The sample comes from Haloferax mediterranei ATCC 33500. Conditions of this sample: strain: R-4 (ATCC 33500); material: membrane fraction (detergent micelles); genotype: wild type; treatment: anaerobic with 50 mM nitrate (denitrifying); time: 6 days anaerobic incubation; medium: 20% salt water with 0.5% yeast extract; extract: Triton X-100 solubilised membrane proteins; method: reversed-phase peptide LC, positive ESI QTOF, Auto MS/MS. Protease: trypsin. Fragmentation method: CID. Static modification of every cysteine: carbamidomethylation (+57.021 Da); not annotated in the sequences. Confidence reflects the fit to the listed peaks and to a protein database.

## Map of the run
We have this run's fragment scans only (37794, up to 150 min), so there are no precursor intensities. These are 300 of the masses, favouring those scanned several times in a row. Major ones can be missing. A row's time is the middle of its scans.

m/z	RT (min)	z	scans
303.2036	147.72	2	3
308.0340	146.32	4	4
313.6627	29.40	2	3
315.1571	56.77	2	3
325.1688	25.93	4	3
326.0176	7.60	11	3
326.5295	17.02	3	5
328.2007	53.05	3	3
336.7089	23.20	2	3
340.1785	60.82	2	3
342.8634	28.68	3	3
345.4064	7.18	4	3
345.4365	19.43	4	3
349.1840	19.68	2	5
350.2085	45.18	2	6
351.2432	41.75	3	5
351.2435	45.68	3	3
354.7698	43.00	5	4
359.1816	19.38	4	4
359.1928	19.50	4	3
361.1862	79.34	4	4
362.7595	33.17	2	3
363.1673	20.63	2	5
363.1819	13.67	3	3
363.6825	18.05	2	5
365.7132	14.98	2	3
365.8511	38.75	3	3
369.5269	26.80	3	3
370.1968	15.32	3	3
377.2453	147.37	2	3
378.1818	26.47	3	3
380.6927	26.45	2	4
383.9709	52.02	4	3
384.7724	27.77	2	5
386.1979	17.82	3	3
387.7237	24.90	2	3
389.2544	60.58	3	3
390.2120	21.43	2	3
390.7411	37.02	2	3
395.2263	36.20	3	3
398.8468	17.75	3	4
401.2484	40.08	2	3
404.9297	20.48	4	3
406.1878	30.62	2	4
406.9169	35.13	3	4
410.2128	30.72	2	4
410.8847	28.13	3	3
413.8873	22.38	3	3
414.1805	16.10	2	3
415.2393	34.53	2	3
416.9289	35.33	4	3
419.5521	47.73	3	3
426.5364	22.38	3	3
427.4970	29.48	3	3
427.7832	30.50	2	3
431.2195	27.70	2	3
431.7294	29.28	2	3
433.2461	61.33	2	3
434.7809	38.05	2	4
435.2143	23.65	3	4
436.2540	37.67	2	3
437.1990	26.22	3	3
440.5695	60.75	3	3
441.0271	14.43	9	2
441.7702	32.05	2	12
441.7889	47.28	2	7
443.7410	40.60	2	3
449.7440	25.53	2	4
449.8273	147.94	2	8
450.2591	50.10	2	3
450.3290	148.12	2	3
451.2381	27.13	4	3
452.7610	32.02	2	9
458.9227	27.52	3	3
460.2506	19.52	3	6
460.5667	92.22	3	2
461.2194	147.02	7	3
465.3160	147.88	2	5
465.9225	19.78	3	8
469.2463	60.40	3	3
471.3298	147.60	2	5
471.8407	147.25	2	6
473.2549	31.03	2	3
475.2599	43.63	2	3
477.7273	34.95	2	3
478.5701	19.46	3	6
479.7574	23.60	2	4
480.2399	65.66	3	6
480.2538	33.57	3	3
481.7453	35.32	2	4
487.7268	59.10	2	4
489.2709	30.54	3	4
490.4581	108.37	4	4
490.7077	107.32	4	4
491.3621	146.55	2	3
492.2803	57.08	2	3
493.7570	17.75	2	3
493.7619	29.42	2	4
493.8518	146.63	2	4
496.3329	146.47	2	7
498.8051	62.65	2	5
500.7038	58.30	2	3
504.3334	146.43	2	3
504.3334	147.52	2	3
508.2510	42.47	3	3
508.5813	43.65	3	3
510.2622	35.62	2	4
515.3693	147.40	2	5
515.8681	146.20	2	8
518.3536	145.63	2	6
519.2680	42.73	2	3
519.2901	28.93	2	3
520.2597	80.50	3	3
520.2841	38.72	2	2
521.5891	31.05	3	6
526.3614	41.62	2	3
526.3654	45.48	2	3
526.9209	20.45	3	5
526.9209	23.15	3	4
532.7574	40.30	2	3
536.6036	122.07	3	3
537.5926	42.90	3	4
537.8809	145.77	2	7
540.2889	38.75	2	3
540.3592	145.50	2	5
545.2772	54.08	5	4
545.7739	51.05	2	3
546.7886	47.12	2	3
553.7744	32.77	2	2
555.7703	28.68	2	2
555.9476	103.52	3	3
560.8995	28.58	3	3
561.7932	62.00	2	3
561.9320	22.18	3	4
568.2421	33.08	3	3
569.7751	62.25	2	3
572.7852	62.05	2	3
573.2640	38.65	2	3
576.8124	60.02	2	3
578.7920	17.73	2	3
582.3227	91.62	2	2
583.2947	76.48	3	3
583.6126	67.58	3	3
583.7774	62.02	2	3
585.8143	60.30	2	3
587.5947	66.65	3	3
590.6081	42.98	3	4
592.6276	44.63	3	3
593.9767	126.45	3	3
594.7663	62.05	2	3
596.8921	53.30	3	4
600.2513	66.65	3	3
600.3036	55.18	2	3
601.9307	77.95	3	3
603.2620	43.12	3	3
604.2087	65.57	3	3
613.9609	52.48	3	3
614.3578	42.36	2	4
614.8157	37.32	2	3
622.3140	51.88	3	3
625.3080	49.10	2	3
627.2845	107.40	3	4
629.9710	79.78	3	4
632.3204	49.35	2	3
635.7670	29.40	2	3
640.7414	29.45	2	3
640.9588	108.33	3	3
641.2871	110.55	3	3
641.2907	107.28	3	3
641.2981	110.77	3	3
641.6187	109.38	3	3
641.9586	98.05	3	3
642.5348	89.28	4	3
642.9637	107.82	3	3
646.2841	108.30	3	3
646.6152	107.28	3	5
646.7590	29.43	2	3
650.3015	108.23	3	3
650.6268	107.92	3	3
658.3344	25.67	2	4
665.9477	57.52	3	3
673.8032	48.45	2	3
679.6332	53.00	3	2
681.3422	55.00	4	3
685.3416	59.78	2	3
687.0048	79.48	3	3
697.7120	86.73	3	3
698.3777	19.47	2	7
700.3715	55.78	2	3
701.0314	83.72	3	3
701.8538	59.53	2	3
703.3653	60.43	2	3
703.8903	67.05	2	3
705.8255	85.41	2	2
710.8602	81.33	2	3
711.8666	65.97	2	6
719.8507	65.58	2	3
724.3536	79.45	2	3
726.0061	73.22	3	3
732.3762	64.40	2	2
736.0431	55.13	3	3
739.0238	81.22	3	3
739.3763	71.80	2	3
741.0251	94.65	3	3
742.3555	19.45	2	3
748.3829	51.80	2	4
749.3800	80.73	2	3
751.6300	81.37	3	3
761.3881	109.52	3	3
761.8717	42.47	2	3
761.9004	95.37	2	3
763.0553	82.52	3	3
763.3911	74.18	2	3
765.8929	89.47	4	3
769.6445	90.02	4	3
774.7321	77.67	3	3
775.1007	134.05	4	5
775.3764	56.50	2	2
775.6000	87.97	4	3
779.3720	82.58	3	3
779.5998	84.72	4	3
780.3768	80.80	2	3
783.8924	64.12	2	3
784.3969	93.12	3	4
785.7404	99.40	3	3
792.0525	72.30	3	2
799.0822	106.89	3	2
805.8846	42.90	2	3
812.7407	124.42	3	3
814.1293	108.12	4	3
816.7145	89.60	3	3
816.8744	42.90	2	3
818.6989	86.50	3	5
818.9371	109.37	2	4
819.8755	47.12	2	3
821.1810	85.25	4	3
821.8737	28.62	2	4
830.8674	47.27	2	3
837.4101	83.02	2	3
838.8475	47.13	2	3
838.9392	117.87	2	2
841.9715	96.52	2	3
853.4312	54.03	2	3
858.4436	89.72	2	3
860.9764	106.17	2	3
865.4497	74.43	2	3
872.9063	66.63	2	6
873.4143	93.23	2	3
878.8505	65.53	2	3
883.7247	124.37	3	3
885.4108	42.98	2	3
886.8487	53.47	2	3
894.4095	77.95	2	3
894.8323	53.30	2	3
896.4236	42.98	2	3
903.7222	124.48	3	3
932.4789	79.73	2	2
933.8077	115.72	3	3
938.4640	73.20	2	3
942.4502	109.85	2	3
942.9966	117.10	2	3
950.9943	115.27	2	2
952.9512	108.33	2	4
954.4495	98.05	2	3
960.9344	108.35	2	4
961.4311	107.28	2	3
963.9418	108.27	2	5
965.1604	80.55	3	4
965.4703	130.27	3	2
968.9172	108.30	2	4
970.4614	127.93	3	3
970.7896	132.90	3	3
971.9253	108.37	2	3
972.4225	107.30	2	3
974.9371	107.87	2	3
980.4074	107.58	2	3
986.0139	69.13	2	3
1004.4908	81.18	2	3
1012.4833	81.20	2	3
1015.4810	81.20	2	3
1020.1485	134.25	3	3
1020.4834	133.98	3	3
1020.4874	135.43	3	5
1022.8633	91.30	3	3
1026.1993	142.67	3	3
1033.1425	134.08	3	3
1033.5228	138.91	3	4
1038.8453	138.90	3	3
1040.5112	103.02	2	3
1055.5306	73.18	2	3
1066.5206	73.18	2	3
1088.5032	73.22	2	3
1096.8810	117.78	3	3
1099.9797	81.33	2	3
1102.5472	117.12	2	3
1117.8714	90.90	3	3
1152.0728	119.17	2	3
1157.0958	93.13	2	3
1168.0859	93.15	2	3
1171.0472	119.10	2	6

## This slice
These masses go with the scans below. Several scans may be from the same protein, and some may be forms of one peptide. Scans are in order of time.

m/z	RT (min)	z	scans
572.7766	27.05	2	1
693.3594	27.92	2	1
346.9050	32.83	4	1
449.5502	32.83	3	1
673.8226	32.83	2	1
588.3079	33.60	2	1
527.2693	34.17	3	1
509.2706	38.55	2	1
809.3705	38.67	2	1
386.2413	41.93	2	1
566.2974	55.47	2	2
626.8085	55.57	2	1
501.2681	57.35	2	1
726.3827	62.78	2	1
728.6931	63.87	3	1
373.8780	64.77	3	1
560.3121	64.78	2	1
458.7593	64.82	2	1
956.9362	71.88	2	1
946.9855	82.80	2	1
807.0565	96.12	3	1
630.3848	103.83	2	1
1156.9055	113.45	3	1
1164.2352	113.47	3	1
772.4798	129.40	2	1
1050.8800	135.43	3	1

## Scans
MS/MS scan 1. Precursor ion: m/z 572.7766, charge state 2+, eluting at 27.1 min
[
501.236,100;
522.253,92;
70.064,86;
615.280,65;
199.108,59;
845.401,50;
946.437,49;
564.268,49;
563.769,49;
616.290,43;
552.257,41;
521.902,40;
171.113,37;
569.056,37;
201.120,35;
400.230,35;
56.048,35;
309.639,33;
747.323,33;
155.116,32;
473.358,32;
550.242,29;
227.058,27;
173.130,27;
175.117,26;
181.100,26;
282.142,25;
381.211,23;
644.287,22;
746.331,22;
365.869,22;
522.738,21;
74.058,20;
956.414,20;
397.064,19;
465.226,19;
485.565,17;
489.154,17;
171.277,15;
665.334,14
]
Best hit: TPTVMNPNDR
Confidence in the match: very high, 99%
Also possible: none found
Protein: Electron transfer flavoprotein beta subunit (etfB2, I3R857)
Annotation: 70.064 = imm P; 171.113 = a_2; 175.117 = y_1; 181.100 = b_2-18; 199.108 = b_2; 282.142 = b_3-18; 381.211 = b_4-18; 501.236 = y_4; 522.253 = y_9^2; 563.769 = precursor-18^2; 564.268 = precursor-17^2; 615.280 = y_5; 746.331 = y_6; 845.401 = y_7; 946.437 = y_8

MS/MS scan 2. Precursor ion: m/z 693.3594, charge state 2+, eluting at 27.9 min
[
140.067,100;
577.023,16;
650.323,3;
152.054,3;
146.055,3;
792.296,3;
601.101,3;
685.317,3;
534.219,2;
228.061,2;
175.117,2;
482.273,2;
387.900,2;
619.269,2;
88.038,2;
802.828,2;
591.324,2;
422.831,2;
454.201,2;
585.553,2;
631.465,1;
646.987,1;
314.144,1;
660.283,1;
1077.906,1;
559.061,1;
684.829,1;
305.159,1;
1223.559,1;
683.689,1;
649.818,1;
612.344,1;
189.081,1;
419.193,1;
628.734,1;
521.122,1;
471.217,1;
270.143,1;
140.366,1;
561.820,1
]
Best hit: not identified

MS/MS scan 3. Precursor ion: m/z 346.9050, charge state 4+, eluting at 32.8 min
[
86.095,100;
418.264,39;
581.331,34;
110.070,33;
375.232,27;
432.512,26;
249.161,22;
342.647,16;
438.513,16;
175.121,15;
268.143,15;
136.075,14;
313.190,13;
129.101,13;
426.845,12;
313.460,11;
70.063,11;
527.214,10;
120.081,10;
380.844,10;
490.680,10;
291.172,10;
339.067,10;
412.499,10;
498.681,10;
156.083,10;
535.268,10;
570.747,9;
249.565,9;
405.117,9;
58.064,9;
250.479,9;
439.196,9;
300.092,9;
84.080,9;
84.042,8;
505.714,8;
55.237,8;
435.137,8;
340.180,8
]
Best hit: unknown

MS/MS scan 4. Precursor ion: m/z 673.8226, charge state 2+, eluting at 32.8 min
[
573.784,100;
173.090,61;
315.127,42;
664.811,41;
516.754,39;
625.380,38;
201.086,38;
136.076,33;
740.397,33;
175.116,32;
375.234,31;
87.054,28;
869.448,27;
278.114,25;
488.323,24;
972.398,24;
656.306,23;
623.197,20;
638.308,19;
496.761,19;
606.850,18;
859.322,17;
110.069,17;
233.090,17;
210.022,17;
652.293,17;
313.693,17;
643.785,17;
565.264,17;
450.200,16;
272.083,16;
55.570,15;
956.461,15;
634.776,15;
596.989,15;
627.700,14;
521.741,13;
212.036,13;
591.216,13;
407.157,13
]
Best hit: AENYEDHLTVR
Confidence in the match: very high, 99%
Also possible: none found
Protein: Electron transfer flavoprotein beta subunit (etfB2, I3R857)
Annotation: 87.054 = imm N; 110.069 = imm H; 136.076 = imm Y; 173.090 = a_2; 175.116 = y_1; 201.086 = b_2; 278.114 = NY internal; 315.127 = b_3; 375.234 = y_3; 407.157 = ENY internal; 488.323 = y_4; 516.754 = y_8^2; 565.264 = y_9-17^2; 573.784 = y_9^2; 625.380 = y_5; 638.308 = y_10^2; 664.811 = precursor-18^2; 740.397 = y_6; 859.322 = b_7; 869.448 = y_7; 972.398 = b_8

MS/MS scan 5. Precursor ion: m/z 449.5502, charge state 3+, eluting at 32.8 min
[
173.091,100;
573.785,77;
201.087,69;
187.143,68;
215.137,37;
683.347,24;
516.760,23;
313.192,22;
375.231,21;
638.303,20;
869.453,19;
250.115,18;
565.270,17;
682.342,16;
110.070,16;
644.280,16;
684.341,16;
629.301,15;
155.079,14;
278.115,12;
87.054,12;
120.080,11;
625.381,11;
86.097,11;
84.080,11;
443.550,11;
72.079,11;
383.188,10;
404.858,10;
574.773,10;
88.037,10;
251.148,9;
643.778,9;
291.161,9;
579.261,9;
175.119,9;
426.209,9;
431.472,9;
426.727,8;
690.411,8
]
Same neutral mass as scan 4, in a different charge state and at about the same time. The peaks in common include that scan's b_2, y_1, y_3, y_5, y_7, y_8^2, y_9^2 and y_10^2.
Best hit: AENYEDHLTVR
Confidence in the match: very high, 99%
Also possible: none found
Protein: Electron transfer flavoprotein beta subunit (etfB2, I3R857)
Annotation: 72.079 = imm V; 86.097 = imm L/I; 87.054 = imm N; 110.070 = imm H; 173.091 = a_2; 175.119 = y_1; 201.087 = b_2; 278.115 = NY internal; 313.192 = y_5^2; 375.231 = y_3; 443.550 = precursor-18^3; 516.760 = y_8^2; 565.270 = y_9-17^2; 573.785 = y_9^2; 625.381 = y_5; 629.301 = y_10-18^2; 638.303 = y_10^2; 869.453 = y_7

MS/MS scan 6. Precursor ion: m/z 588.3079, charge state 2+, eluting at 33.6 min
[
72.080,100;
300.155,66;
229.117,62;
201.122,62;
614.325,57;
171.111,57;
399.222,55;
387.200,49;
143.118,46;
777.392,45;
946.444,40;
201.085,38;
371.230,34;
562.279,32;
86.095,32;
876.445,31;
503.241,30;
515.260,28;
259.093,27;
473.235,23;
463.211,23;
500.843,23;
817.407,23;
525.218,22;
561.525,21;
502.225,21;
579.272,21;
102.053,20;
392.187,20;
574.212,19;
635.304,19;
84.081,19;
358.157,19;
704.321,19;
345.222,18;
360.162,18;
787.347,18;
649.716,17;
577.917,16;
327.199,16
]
Best hit: VAEVYVQPDR
Confidence in the match: very high, 99%
Also possible: none found
Protein: DUF7993 domain-containing protein (HFX_2379, I3R755)
Annotation: 72.080 = imm V; 143.118 = a_2; 171.111 = b_2; 201.085 = AE internal; 201.122 = EV-28 internal; 229.117 = EV internal; 300.155 = b_3; 371.230 = a_4; 387.200 = y_3; 399.222 = b_4; 515.260 = y_4; 562.279 = b_5; 614.325 = y_5; 777.392 = y_6; 876.445 = y_7

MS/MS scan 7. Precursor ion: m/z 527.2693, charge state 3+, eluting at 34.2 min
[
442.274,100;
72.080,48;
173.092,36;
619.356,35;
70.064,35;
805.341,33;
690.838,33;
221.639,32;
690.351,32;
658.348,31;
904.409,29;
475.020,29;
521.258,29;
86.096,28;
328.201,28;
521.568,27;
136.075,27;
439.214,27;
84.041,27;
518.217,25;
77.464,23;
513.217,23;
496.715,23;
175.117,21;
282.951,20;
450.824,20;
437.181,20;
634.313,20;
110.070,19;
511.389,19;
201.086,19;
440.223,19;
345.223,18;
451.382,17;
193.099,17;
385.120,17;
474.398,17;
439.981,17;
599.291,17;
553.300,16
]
Best hit: EALDEHGAVSEPVAR
Confidence in the match: high, 90%
Also possible: none found
Protein: CinA C-terminal domain-containing protein (cinA, I3R2E5)
Annotation: 70.064 = imm P; 72.080 = imm V; 86.096 = imm L/I; 110.070 = imm H; 173.092 = a_2; 175.117 = y_1; 201.086 = b_2; 221.639 = y_4^2; 328.201 = y_3-17; 345.223 = y_3; 442.274 = y_4; 521.258 = precursor-18^3; 553.300 = y_5-18; 658.348 = y_6; 690.351 = y_13^2; 805.341 = b_8-18; 904.409 = b_9-18

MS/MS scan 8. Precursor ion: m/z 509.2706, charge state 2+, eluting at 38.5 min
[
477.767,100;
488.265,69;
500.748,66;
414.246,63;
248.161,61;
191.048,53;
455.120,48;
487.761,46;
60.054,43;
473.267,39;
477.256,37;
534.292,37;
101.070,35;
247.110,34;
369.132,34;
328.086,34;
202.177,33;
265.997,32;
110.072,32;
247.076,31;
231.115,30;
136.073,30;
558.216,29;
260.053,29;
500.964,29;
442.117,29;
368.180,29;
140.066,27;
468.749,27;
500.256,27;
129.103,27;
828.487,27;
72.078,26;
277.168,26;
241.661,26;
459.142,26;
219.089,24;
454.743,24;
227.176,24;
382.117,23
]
Best hit: (+43.01)-M(+15.99)HMVVLTK
Confidence in the match: high, 90%
Also possible: none found
Protein: Electron transfer flavoprotein beta subunit (etfB2, I3R857)
Annotation: 110.072 = imm H; 129.103 = y_1-18; 191.048 = b_1; 248.161 = y_2; 414.246 = y_7^2; 500.256 = precursor-18^2; 500.748 = precursor-17^2; 558.216 = b_4

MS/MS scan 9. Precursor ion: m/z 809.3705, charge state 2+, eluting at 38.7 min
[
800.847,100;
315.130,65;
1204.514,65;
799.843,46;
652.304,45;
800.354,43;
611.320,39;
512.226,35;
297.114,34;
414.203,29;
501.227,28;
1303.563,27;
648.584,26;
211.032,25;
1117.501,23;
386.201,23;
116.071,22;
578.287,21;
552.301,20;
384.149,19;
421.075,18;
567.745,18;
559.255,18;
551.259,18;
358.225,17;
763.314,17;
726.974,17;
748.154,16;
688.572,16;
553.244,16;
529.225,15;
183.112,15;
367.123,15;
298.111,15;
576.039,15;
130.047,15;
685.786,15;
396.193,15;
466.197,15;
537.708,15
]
Best hit: EGQVSFDEDGHLER
Confidence in the match: high, 90%
Also possible: none found
Protein: Electron transfer flavoprotein beta subunit (etfB2, I3R857)
Annotation: 297.114 = b_3-18; 315.130 = b_3; 386.201 = a_4; 396.193 = b_4-18; 414.203 = b_4; 501.227 = b_5; 559.255 = y_9^2; 611.320 = y_5; 652.304 = y_11^2; 763.314 = b_7; 800.354 = precursor-18^2; 800.847 = precursor-17^2; 1117.501 = y_9; 1204.514 = y_10

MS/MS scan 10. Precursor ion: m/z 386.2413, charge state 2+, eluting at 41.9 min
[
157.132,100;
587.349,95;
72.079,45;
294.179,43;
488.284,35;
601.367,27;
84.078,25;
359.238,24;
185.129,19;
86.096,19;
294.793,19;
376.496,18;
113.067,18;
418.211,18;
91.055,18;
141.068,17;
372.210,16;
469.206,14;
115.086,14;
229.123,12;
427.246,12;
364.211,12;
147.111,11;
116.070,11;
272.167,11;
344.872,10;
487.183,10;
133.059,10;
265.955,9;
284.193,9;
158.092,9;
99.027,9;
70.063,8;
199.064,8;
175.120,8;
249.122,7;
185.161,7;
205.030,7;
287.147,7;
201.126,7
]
Best hit: ALVELAR
Confidence in the match: very low, 25%
Also possible: none of these (moderate, 75%)
Protein: histidine kinase (HFX_1895, I3R5T2), if the peptide is right
Annotation: 72.079 = imm V; 86.096 = imm L/I; 157.132 = a_2; 158.092 = y_1-17; 175.120 = y_1; 185.129 = b_2; 284.193 = b_3; 294.179 = y_5^2; 359.238 = y_3; 488.284 = y_4; 587.349 = y_5

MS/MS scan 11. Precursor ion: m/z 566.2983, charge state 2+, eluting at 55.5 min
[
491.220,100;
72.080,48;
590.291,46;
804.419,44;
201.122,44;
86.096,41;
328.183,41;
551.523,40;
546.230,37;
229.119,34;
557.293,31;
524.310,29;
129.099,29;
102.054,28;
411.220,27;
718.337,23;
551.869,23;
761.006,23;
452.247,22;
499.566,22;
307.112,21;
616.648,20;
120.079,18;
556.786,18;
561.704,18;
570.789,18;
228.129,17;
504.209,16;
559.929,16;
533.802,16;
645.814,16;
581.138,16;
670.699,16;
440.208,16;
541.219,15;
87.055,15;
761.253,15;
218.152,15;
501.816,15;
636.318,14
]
Best hit: DIVTLVGSDGR
Confidence in the match: high, 90%
Also possible: none found
Protein: histidine kinase (HFX_1895, I3R5T2)
Annotation: 72.080 = imm V; 86.096 = imm L/I; 201.122 = a_2; 229.119 = b_2; 328.183 = b_3; 411.220 = b_4-18; 452.247 = y_9^2; 491.220 = y_5; 524.310 = b_5-18; 557.293 = precursor-18^2; 590.291 = y_6; 804.419 = y_8

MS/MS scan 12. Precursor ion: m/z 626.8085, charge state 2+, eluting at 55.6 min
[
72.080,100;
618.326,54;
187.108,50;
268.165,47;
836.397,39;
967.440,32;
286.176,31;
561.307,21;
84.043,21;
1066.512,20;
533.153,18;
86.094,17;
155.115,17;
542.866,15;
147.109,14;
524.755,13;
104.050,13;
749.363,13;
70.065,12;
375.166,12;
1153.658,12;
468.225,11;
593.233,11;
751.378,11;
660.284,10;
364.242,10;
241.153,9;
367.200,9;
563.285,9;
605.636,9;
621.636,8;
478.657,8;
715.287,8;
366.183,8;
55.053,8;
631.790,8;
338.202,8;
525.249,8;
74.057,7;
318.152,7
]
Best hit: VSVMSMGPPGYK
Confidence in the match: very high, 99%
Also possible: none found
Protein: Electron transfer flavoprotein beta subunit (etfB2, I3R857)
Annotation: 70.065 = imm P; 72.080 = imm V; 187.108 = b_2; 268.165 = b_3-18; 286.176 = b_3; 367.200 = y_3; 524.755 = y_10-18^2; 525.249 = y_10-17^2; 561.307 = y_5; 618.326 = y_6; 749.363 = y_7; 836.397 = y_8; 967.440 = y_9; 1066.512 = y_10

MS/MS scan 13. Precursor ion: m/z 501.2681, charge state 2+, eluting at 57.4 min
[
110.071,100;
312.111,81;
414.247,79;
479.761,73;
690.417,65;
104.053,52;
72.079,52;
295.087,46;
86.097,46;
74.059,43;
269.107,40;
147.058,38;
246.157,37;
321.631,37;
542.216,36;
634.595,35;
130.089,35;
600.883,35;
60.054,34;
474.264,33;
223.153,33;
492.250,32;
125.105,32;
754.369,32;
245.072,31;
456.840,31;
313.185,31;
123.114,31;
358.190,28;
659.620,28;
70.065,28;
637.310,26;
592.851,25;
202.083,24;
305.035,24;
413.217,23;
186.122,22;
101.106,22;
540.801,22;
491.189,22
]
Best hit: (+43.01)-MHMVVLTK
Confidence in the match: moderate, 75%
Also possible: none of these (very low, 25%)
Protein: Electron transfer flavoprotein beta subunit (etfB2, I3R857), if the peptide is right
Annotation: 72.079 = imm V; 74.059 = imm T; 86.097 = imm L/I; 101.106 = imm K; 104.053 = imm M; 110.071 = imm H; 147.058 = a_1; 312.111 = b_2; 542.216 = b_4; 690.417 = y_6; 754.369 = b_6

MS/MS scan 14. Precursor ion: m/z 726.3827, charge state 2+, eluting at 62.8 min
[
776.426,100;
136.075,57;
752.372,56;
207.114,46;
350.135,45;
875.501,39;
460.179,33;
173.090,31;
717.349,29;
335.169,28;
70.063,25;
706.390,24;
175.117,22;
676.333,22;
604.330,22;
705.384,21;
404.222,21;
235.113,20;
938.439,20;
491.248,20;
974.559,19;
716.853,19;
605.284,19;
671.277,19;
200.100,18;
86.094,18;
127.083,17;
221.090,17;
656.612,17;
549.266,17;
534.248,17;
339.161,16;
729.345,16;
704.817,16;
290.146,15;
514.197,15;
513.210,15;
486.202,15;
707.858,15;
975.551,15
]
Best hit: AAGYDVVATLSQTR
Confidence in the match: very high, 99%
Also possible: none found
Protein: GTPase HflX (hflX, I3R4H4)
Annotation: 86.094 = imm L/I; 136.075 = imm Y; 173.090 = AT internal; 175.117 = y_1; 200.100 = b_3; 221.090 = GY internal; 404.222 = y_3; 460.179 = b_5-18; 491.248 = y_4; 604.330 = y_5; 676.333 = b_7; 705.384 = y_6; 729.345 = b_8-18; 776.426 = y_7; 875.501 = y_8; 974.559 = y_9

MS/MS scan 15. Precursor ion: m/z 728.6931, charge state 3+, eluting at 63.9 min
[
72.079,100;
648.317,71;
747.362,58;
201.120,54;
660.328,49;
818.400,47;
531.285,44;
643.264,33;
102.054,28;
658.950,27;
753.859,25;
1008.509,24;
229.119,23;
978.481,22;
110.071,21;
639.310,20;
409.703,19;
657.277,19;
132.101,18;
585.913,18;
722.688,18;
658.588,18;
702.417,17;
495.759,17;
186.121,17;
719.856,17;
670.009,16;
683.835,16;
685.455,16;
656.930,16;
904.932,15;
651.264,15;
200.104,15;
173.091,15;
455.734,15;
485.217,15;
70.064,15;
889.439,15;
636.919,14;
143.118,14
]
Best hit: VEFLAHPDVTADAASEENLR
Confidence in the match: high, 90%
Also possible: none found
Protein: DUF7993 domain-containing protein (HFX_2379, I3R755)
Annotation: 70.064 = imm P; 72.079 = imm V; 102.054 = imm E; 110.071 = imm H; 173.091 = TA internal; 201.120 = a_2; 229.119 = b_2; 409.703 = y_7^2; 495.759 = b_9-18^2; 531.285 = y_4; 639.310 = b_12-18^2; 648.317 = b_12^2; 660.328 = y_5; 683.835 = b_13^2; 722.688 = precursor-18^3; 747.362 = y_6; 753.859 = b_15-18^2; 818.400 = y_7; 889.439 = y_8; 904.932 = y_17^2; 978.481 = y_18^2; 1008.509 = b_9

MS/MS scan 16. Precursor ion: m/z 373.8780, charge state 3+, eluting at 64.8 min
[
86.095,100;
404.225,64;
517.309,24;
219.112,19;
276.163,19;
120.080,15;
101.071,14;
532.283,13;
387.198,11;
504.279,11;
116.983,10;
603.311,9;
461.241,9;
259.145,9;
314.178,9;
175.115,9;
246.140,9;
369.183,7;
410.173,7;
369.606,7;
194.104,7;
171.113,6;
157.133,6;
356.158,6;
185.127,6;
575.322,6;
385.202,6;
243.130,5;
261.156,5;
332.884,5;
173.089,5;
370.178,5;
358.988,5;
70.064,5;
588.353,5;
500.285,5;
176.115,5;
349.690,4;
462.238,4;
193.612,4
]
Best hit: FALEAALQTR
Confidence in the match: very high, 99%
Also possible: none found
Protein: Electron transfer flavoprotein beta subunit (etfB2, I3R857)
Annotation: 86.095 = imm L/I; 101.071 = imm Q; 120.080 = imm F; 157.133 = AL-28 internal; 185.127 = AL internal; 193.612 = y_3-18^2; 194.104 = y_3-17^2; 219.112 = b_2; 259.145 = y_2-17; 276.163 = y_2; 387.198 = y_3-17; 404.225 = y_3; 461.241 = b_4; 500.285 = y_4-17; 504.279 = a_5; 517.309 = y_4; 532.283 = b_5; 575.322 = a_6; 588.353 = y_5; 603.311 = b_6

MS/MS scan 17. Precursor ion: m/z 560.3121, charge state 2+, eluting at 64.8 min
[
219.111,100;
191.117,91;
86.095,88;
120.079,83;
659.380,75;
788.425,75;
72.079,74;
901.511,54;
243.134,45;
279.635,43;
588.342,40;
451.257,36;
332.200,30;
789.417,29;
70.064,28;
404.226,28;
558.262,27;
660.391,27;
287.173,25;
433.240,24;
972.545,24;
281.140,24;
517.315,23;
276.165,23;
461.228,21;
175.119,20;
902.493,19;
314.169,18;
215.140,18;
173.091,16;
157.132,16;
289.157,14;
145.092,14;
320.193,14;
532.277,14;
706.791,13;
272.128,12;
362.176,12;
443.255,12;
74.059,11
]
The same neutral mass as scan 16, at another charge and at about the same time. Shared peaks include scan 16's b_2, b_5, y_2, y_3, y_4 and y_5.
Best hit: FALEAALQTR
Confidence in the match: very high, 99%
Also possible: none found
Protein: Electron transfer flavoprotein beta subunit (etfB2, I3R857)
Annotation: 74.059 = imm T; 86.095 = imm L/I; 120.079 = imm F; 175.119 = y_1; 191.117 = a_2; 215.140 = LE-28 internal; 219.111 = b_2; 243.134 = LE internal; 276.165 = y_2; 314.169 = ALE internal; 332.200 = b_3; 404.226 = y_3; 451.257 = y_8^2; 517.315 = y_4; 532.277 = b_5; 588.342 = y_5; 659.380 = y_6; 788.425 = y_7; 901.511 = y_8; 972.545 = y_9

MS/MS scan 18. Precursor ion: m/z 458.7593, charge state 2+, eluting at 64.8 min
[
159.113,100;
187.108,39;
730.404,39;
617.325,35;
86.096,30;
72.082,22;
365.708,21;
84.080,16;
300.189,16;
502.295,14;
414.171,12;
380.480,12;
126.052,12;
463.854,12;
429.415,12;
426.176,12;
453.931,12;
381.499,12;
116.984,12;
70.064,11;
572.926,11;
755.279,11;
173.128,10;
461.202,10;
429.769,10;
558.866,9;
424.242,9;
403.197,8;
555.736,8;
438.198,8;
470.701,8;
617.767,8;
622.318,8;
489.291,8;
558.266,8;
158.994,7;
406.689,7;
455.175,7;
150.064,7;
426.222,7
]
Best hit: SVLDDVLR
Confidence in the match: high, 90%
Also possible: none found
Protein: histidine kinase (HFX_1895, I3R5T2)
Annotation: 72.082 = imm V; 86.096 = imm L/I; 159.113 = a_2; 187.108 = b_2; 300.189 = b_3; 365.708 = y_6^2; 502.295 = y_4; 617.325 = y_5; 730.404 = y_6

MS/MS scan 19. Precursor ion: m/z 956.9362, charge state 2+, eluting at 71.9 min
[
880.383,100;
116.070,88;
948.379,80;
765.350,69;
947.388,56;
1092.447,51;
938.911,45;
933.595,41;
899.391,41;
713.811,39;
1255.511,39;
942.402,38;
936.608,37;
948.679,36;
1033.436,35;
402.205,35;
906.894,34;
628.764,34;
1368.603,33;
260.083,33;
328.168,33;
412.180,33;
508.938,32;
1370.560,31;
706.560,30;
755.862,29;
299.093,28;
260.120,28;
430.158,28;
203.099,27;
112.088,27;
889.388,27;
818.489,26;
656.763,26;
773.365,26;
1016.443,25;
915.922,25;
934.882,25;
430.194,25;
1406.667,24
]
Best hit: DHADINVDPDYIGLDGSP
Confidence in the match: high, 90%
Also possible: none found
Protein: Electron transfer flavoprotein beta subunit (etfB2, I3R857)
Annotation: 116.070 = y_1; 203.099 = y_2; 260.120 = y_3; 765.350 = b_7; 880.383 = b_8; 899.391 = b_17^2; 1092.447 = b_10; 1255.511 = b_11; 1368.603 = b_12

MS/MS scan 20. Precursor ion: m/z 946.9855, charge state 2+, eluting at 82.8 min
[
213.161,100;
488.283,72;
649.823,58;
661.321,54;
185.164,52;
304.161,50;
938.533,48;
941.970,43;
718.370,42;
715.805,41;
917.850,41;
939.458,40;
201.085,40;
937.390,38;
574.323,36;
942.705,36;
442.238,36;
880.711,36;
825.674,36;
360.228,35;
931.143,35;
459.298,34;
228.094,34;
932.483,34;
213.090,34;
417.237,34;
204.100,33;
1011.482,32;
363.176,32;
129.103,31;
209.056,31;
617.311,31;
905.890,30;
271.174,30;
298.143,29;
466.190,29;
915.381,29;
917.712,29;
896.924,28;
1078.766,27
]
Best hit: VLFVDEGTSNLTEAIER
Confidence in the match: high, 90%
Also possible: none found
Protein: histidine kinase (HFX_1895, I3R5T2)
Annotation: 185.164 = a_2; 213.161 = b_2; 304.161 = y_2; 360.228 = b_3; 459.298 = b_4; 488.283 = y_4; 574.323 = b_5; 718.370 = y_6

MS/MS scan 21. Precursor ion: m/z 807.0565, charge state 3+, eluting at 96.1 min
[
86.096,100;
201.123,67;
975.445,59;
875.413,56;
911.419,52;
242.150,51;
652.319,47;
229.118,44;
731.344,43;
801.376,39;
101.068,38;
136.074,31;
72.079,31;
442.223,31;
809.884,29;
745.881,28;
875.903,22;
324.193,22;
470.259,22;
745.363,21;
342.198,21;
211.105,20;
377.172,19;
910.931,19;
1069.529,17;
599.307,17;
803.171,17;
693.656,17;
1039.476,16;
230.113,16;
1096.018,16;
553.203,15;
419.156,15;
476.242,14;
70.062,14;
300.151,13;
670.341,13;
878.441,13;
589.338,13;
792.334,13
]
Best hit: EVLQEAMESVYADDLHLVSDR
Confidence in the match: very high, 99%
Also possible: none found
Protein: Electron transfer flavoprotein beta subunit (etfB2, I3R857)
Annotation: 72.079 = imm V; 86.096 = imm L/I; 136.074 = imm Y; 201.123 = a_2; 211.105 = b_2-18; 229.118 = b_2; 230.113 = y_4-17^2; 242.150 = LQ internal; 324.193 = b_3-18; 342.198 = b_3; 377.172 = y_3; 419.156 = AMES internal; 470.259 = b_4; 476.242 = y_4; 589.338 = y_5; 599.307 = b_5; 652.319 = y_11^2; 670.341 = b_6; 745.363 = y_13^2; 801.376 = b_7; 809.884 = y_14^2; 875.413 = y_15^2; 910.931 = y_16^2; 975.445 = y_17^2; 1039.476 = y_18^2; 1069.529 = y_9; 1096.018 = y_19^2

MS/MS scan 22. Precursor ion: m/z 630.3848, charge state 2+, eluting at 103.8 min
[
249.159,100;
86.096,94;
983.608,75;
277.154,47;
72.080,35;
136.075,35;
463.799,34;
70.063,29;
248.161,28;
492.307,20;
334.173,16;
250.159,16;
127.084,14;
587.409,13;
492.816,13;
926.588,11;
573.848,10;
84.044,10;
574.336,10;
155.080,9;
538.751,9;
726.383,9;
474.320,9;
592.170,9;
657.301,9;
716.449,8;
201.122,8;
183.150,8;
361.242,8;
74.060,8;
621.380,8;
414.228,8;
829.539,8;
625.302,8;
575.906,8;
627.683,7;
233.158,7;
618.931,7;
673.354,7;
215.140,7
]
Best hit: LYGPLELILTK
Confidence in the match: very high, 99%
Also possible: none found
Protein: Sec-independent protein translocase protein TatC (tatC1, I3R116)
Annotation: 70.063 = imm P; 74.060 = imm T; 84.044 = imm E-18; 86.096 = imm L/I; 136.075 = imm Y; 155.080 = GP internal; 215.140 = LT internal; 248.161 = y_2; 249.159 = a_2; 277.154 = b_2; 334.173 = b_3; 361.242 = y_3; 463.799 = y_8^2; 474.320 = y_4; 492.307 = y_9^2; 573.848 = y_10^2; 587.409 = y_5; 621.380 = precursor-18^2; 673.354 = b_6; 716.449 = y_6; 829.539 = y_7; 926.588 = y_8; 983.608 = y_9

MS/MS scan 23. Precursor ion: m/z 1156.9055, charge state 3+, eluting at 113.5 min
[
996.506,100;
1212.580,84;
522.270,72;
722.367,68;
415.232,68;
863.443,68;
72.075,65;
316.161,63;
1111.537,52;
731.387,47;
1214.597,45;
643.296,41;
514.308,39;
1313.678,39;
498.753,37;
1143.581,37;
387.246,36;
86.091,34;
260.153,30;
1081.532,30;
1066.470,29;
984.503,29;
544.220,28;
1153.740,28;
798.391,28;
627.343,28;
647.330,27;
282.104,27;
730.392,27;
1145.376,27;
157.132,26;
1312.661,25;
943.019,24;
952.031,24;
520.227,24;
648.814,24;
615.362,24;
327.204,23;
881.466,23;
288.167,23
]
Best hit: LVEGDIEEVETVETSLPAFVVTDPEFTPSYR
Confidence in the match: low, 60%
Also possible: none of these (low, 40%)
Protein: Electron transfer flavoprotein beta subunit (etfB2, I3R857), if the peptide is right
Annotation: 498.753 = y_8^2; 522.270 = y_4; 627.343 = b_6; 863.443 = y_15^2; 984.503 = b_9; 996.506 = y_8; 1111.537 = y_9; 1212.580 = y_10; 1214.597 = b_11; 1313.678 = b_12

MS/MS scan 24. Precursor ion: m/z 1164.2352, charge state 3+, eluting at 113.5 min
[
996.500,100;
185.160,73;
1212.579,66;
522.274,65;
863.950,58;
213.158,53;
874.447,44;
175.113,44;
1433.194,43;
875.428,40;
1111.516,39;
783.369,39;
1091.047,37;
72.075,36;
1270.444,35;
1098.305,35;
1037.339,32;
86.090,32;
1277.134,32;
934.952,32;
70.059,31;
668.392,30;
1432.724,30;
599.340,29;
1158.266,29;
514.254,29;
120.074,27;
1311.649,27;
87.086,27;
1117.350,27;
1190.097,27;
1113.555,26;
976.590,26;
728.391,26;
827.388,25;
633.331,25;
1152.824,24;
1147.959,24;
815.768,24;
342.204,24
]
Best hit: LVEGDIEEVETVETSLPAFVVTDPEFTPSYR with a sodium ion in place of a proton (+21.982 Da) (unlocalised)
Confidence in the match: low, 40%
Also possible: none of these (low, 60%)
Protein: Electron transfer flavoprotein beta subunit (etfB2, I3R857), if the peptide is right
Annotation: 213.158 = b_2; 342.204 = b_3; 514.254 = b_5; 522.274 = y_4; 996.500 = y_8; 1111.516 = y_9; 1113.555 = b_10; 1212.579 = y_10; 1311.649 = y_11

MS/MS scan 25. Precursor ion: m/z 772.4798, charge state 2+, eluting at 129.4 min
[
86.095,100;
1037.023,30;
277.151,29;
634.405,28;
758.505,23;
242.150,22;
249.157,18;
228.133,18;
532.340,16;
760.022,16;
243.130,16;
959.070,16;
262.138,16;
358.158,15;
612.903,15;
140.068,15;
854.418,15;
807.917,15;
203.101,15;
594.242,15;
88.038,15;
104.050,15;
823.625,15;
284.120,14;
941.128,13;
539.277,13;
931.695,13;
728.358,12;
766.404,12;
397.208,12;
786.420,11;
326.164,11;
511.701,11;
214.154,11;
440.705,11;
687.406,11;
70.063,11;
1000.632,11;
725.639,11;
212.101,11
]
Best hit: LYGPLELILTK(+43.01)LK
Confidence in the match: very low, 25%
Also possible: LYGPLELILTKLK(+43.01) (very low, 15%); none of these (low, 60%)
Protein: Sec-independent protein translocase protein TatC (tatC1, I3R116), if the peptide is right
Annotation under the best match: 70.063 = imm P; 86.095 = imm L/I; 249.157 = a_2; 277.151 = b_2; 532.340 = y_4; 634.405 = y_11^2; 758.505 = y_6; 1000.632 = y_8

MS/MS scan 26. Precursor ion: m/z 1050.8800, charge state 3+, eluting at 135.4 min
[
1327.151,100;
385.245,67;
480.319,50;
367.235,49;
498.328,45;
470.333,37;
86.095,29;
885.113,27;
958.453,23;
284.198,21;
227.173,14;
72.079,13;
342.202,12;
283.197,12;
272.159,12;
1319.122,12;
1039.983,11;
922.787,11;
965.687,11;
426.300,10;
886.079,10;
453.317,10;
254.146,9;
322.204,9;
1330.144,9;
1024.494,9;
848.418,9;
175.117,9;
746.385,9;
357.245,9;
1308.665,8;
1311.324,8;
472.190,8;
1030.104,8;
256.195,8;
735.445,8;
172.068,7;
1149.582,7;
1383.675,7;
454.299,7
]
Best hit: LGITLPSATDVINFLWNSHIPDAANLSDR
Confidence in the match: low, 60%
Also possible: none of these (low, 40%)
Protein: Sec-independent protein translocase protein TatC (tatC1, I3R116), if the peptide is right
Annotation: 72.079 = imm V; 86.095 = imm L/I; 175.117 = y_1; 272.159 = GIT internal; 284.198 = b_3; 367.235 = b_4-18; 385.245 = b_4; 470.333 = a_5; 480.319 = b_5-18; 498.328 = b_5; 735.445 = b_8-18; 746.385 = y_7; 958.453 = y_9; 1327.151 = y_24^2; 1383.675 = y_25^2

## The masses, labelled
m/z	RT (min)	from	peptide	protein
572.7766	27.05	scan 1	TPTVMNPNDR	etfB2
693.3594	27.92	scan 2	unassigned	-
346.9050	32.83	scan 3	unassigned	-
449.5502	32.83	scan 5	AENYEDHLTVR	etfB2
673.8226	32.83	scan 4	AENYEDHLTVR	etfB2
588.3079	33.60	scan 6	VAEVYVQPDR	DUF7993 domain-containing protein (I3R755)
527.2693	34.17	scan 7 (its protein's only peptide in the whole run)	EALDEHGAVSEPVAR	cinA (rests on one peptide)
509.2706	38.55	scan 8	(+43.01)-M(+15.99)HMVVLTK	etfB2
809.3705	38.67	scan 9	EGQVSFDEDGHLER	etfB2
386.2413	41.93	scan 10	ALVELAR (only a guess)	histidine kinase (I3R5T2), if the peptide is right
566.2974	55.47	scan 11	DIVTLVGSDGR	histidine kinase (I3R5T2)
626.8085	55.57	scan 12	VSVMSMGPPGYK	etfB2
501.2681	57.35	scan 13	(+43.01)-MHMVVLTK (uncertain)	etfB2, if the peptide is right
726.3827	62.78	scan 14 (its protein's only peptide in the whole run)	AAGYDVVATLSQTR	hflX (rests on one peptide)
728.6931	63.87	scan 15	VEFLAHPDVTADAASEENLR	DUF7993 domain-containing protein (I3R755)
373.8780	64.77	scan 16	FALEAALQTR	etfB2
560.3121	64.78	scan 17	FALEAALQTR	etfB2
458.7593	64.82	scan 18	SVLDDVLR	histidine kinase (I3R5T2)
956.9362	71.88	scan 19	DHADINVDPDYIGLDGSP	etfB2
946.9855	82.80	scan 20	VLFVDEGTSNLTEAIER	histidine kinase (I3R5T2)
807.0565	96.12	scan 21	EVLQEAMESVYADDLHLVSDR	etfB2
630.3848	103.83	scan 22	LYGPLELILTK	tatC1
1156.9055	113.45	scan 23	LVEGDIEEVETVETSLPAFVVTDPEFTPSYR (uncertain)	etfB2, if the peptide is right
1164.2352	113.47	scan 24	LVEGDIEEVETVETSLPAFVVTDPEFTPSYR and a sodium ion in place of a proton (+21.982 Da), position not fixed by the fragments (only a guess)	etfB2, if the peptide is right
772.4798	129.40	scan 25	LYGPLELILTK(+43.01)LK (only a guess)	tatC1, if the peptide is right
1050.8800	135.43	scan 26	LGITLPSATDVINFLWNSHIPDAANLSDR (uncertain)	tatC1, if the peptide is right

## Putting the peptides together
- Scans 1, 4, 5, 8, 9, 12, 16, 17, 19 and 21: 8 peptides of Electron transfer flavoprotein beta subunit (etfB2, I3R857). These scans cover residues 1-8, 15-28, 31-50, 57-89 and 212-240 of its 290 residues. Scans 13, 23 and 24 may belong here too.
- Scans 6 and 15: 2 peptides of DUF7993 domain-containing protein (HFX_2379, I3R755). These scans cover residues 58-67 and 70-89 of its 148 residues.
- Scans 11, 18 and 20: 3 peptides of histidine kinase (HFX_1895, I3R5T2). These scans cover residues 6-22, 254-264 and 429-436 of its 862 residues. Scan 10 may belong here too.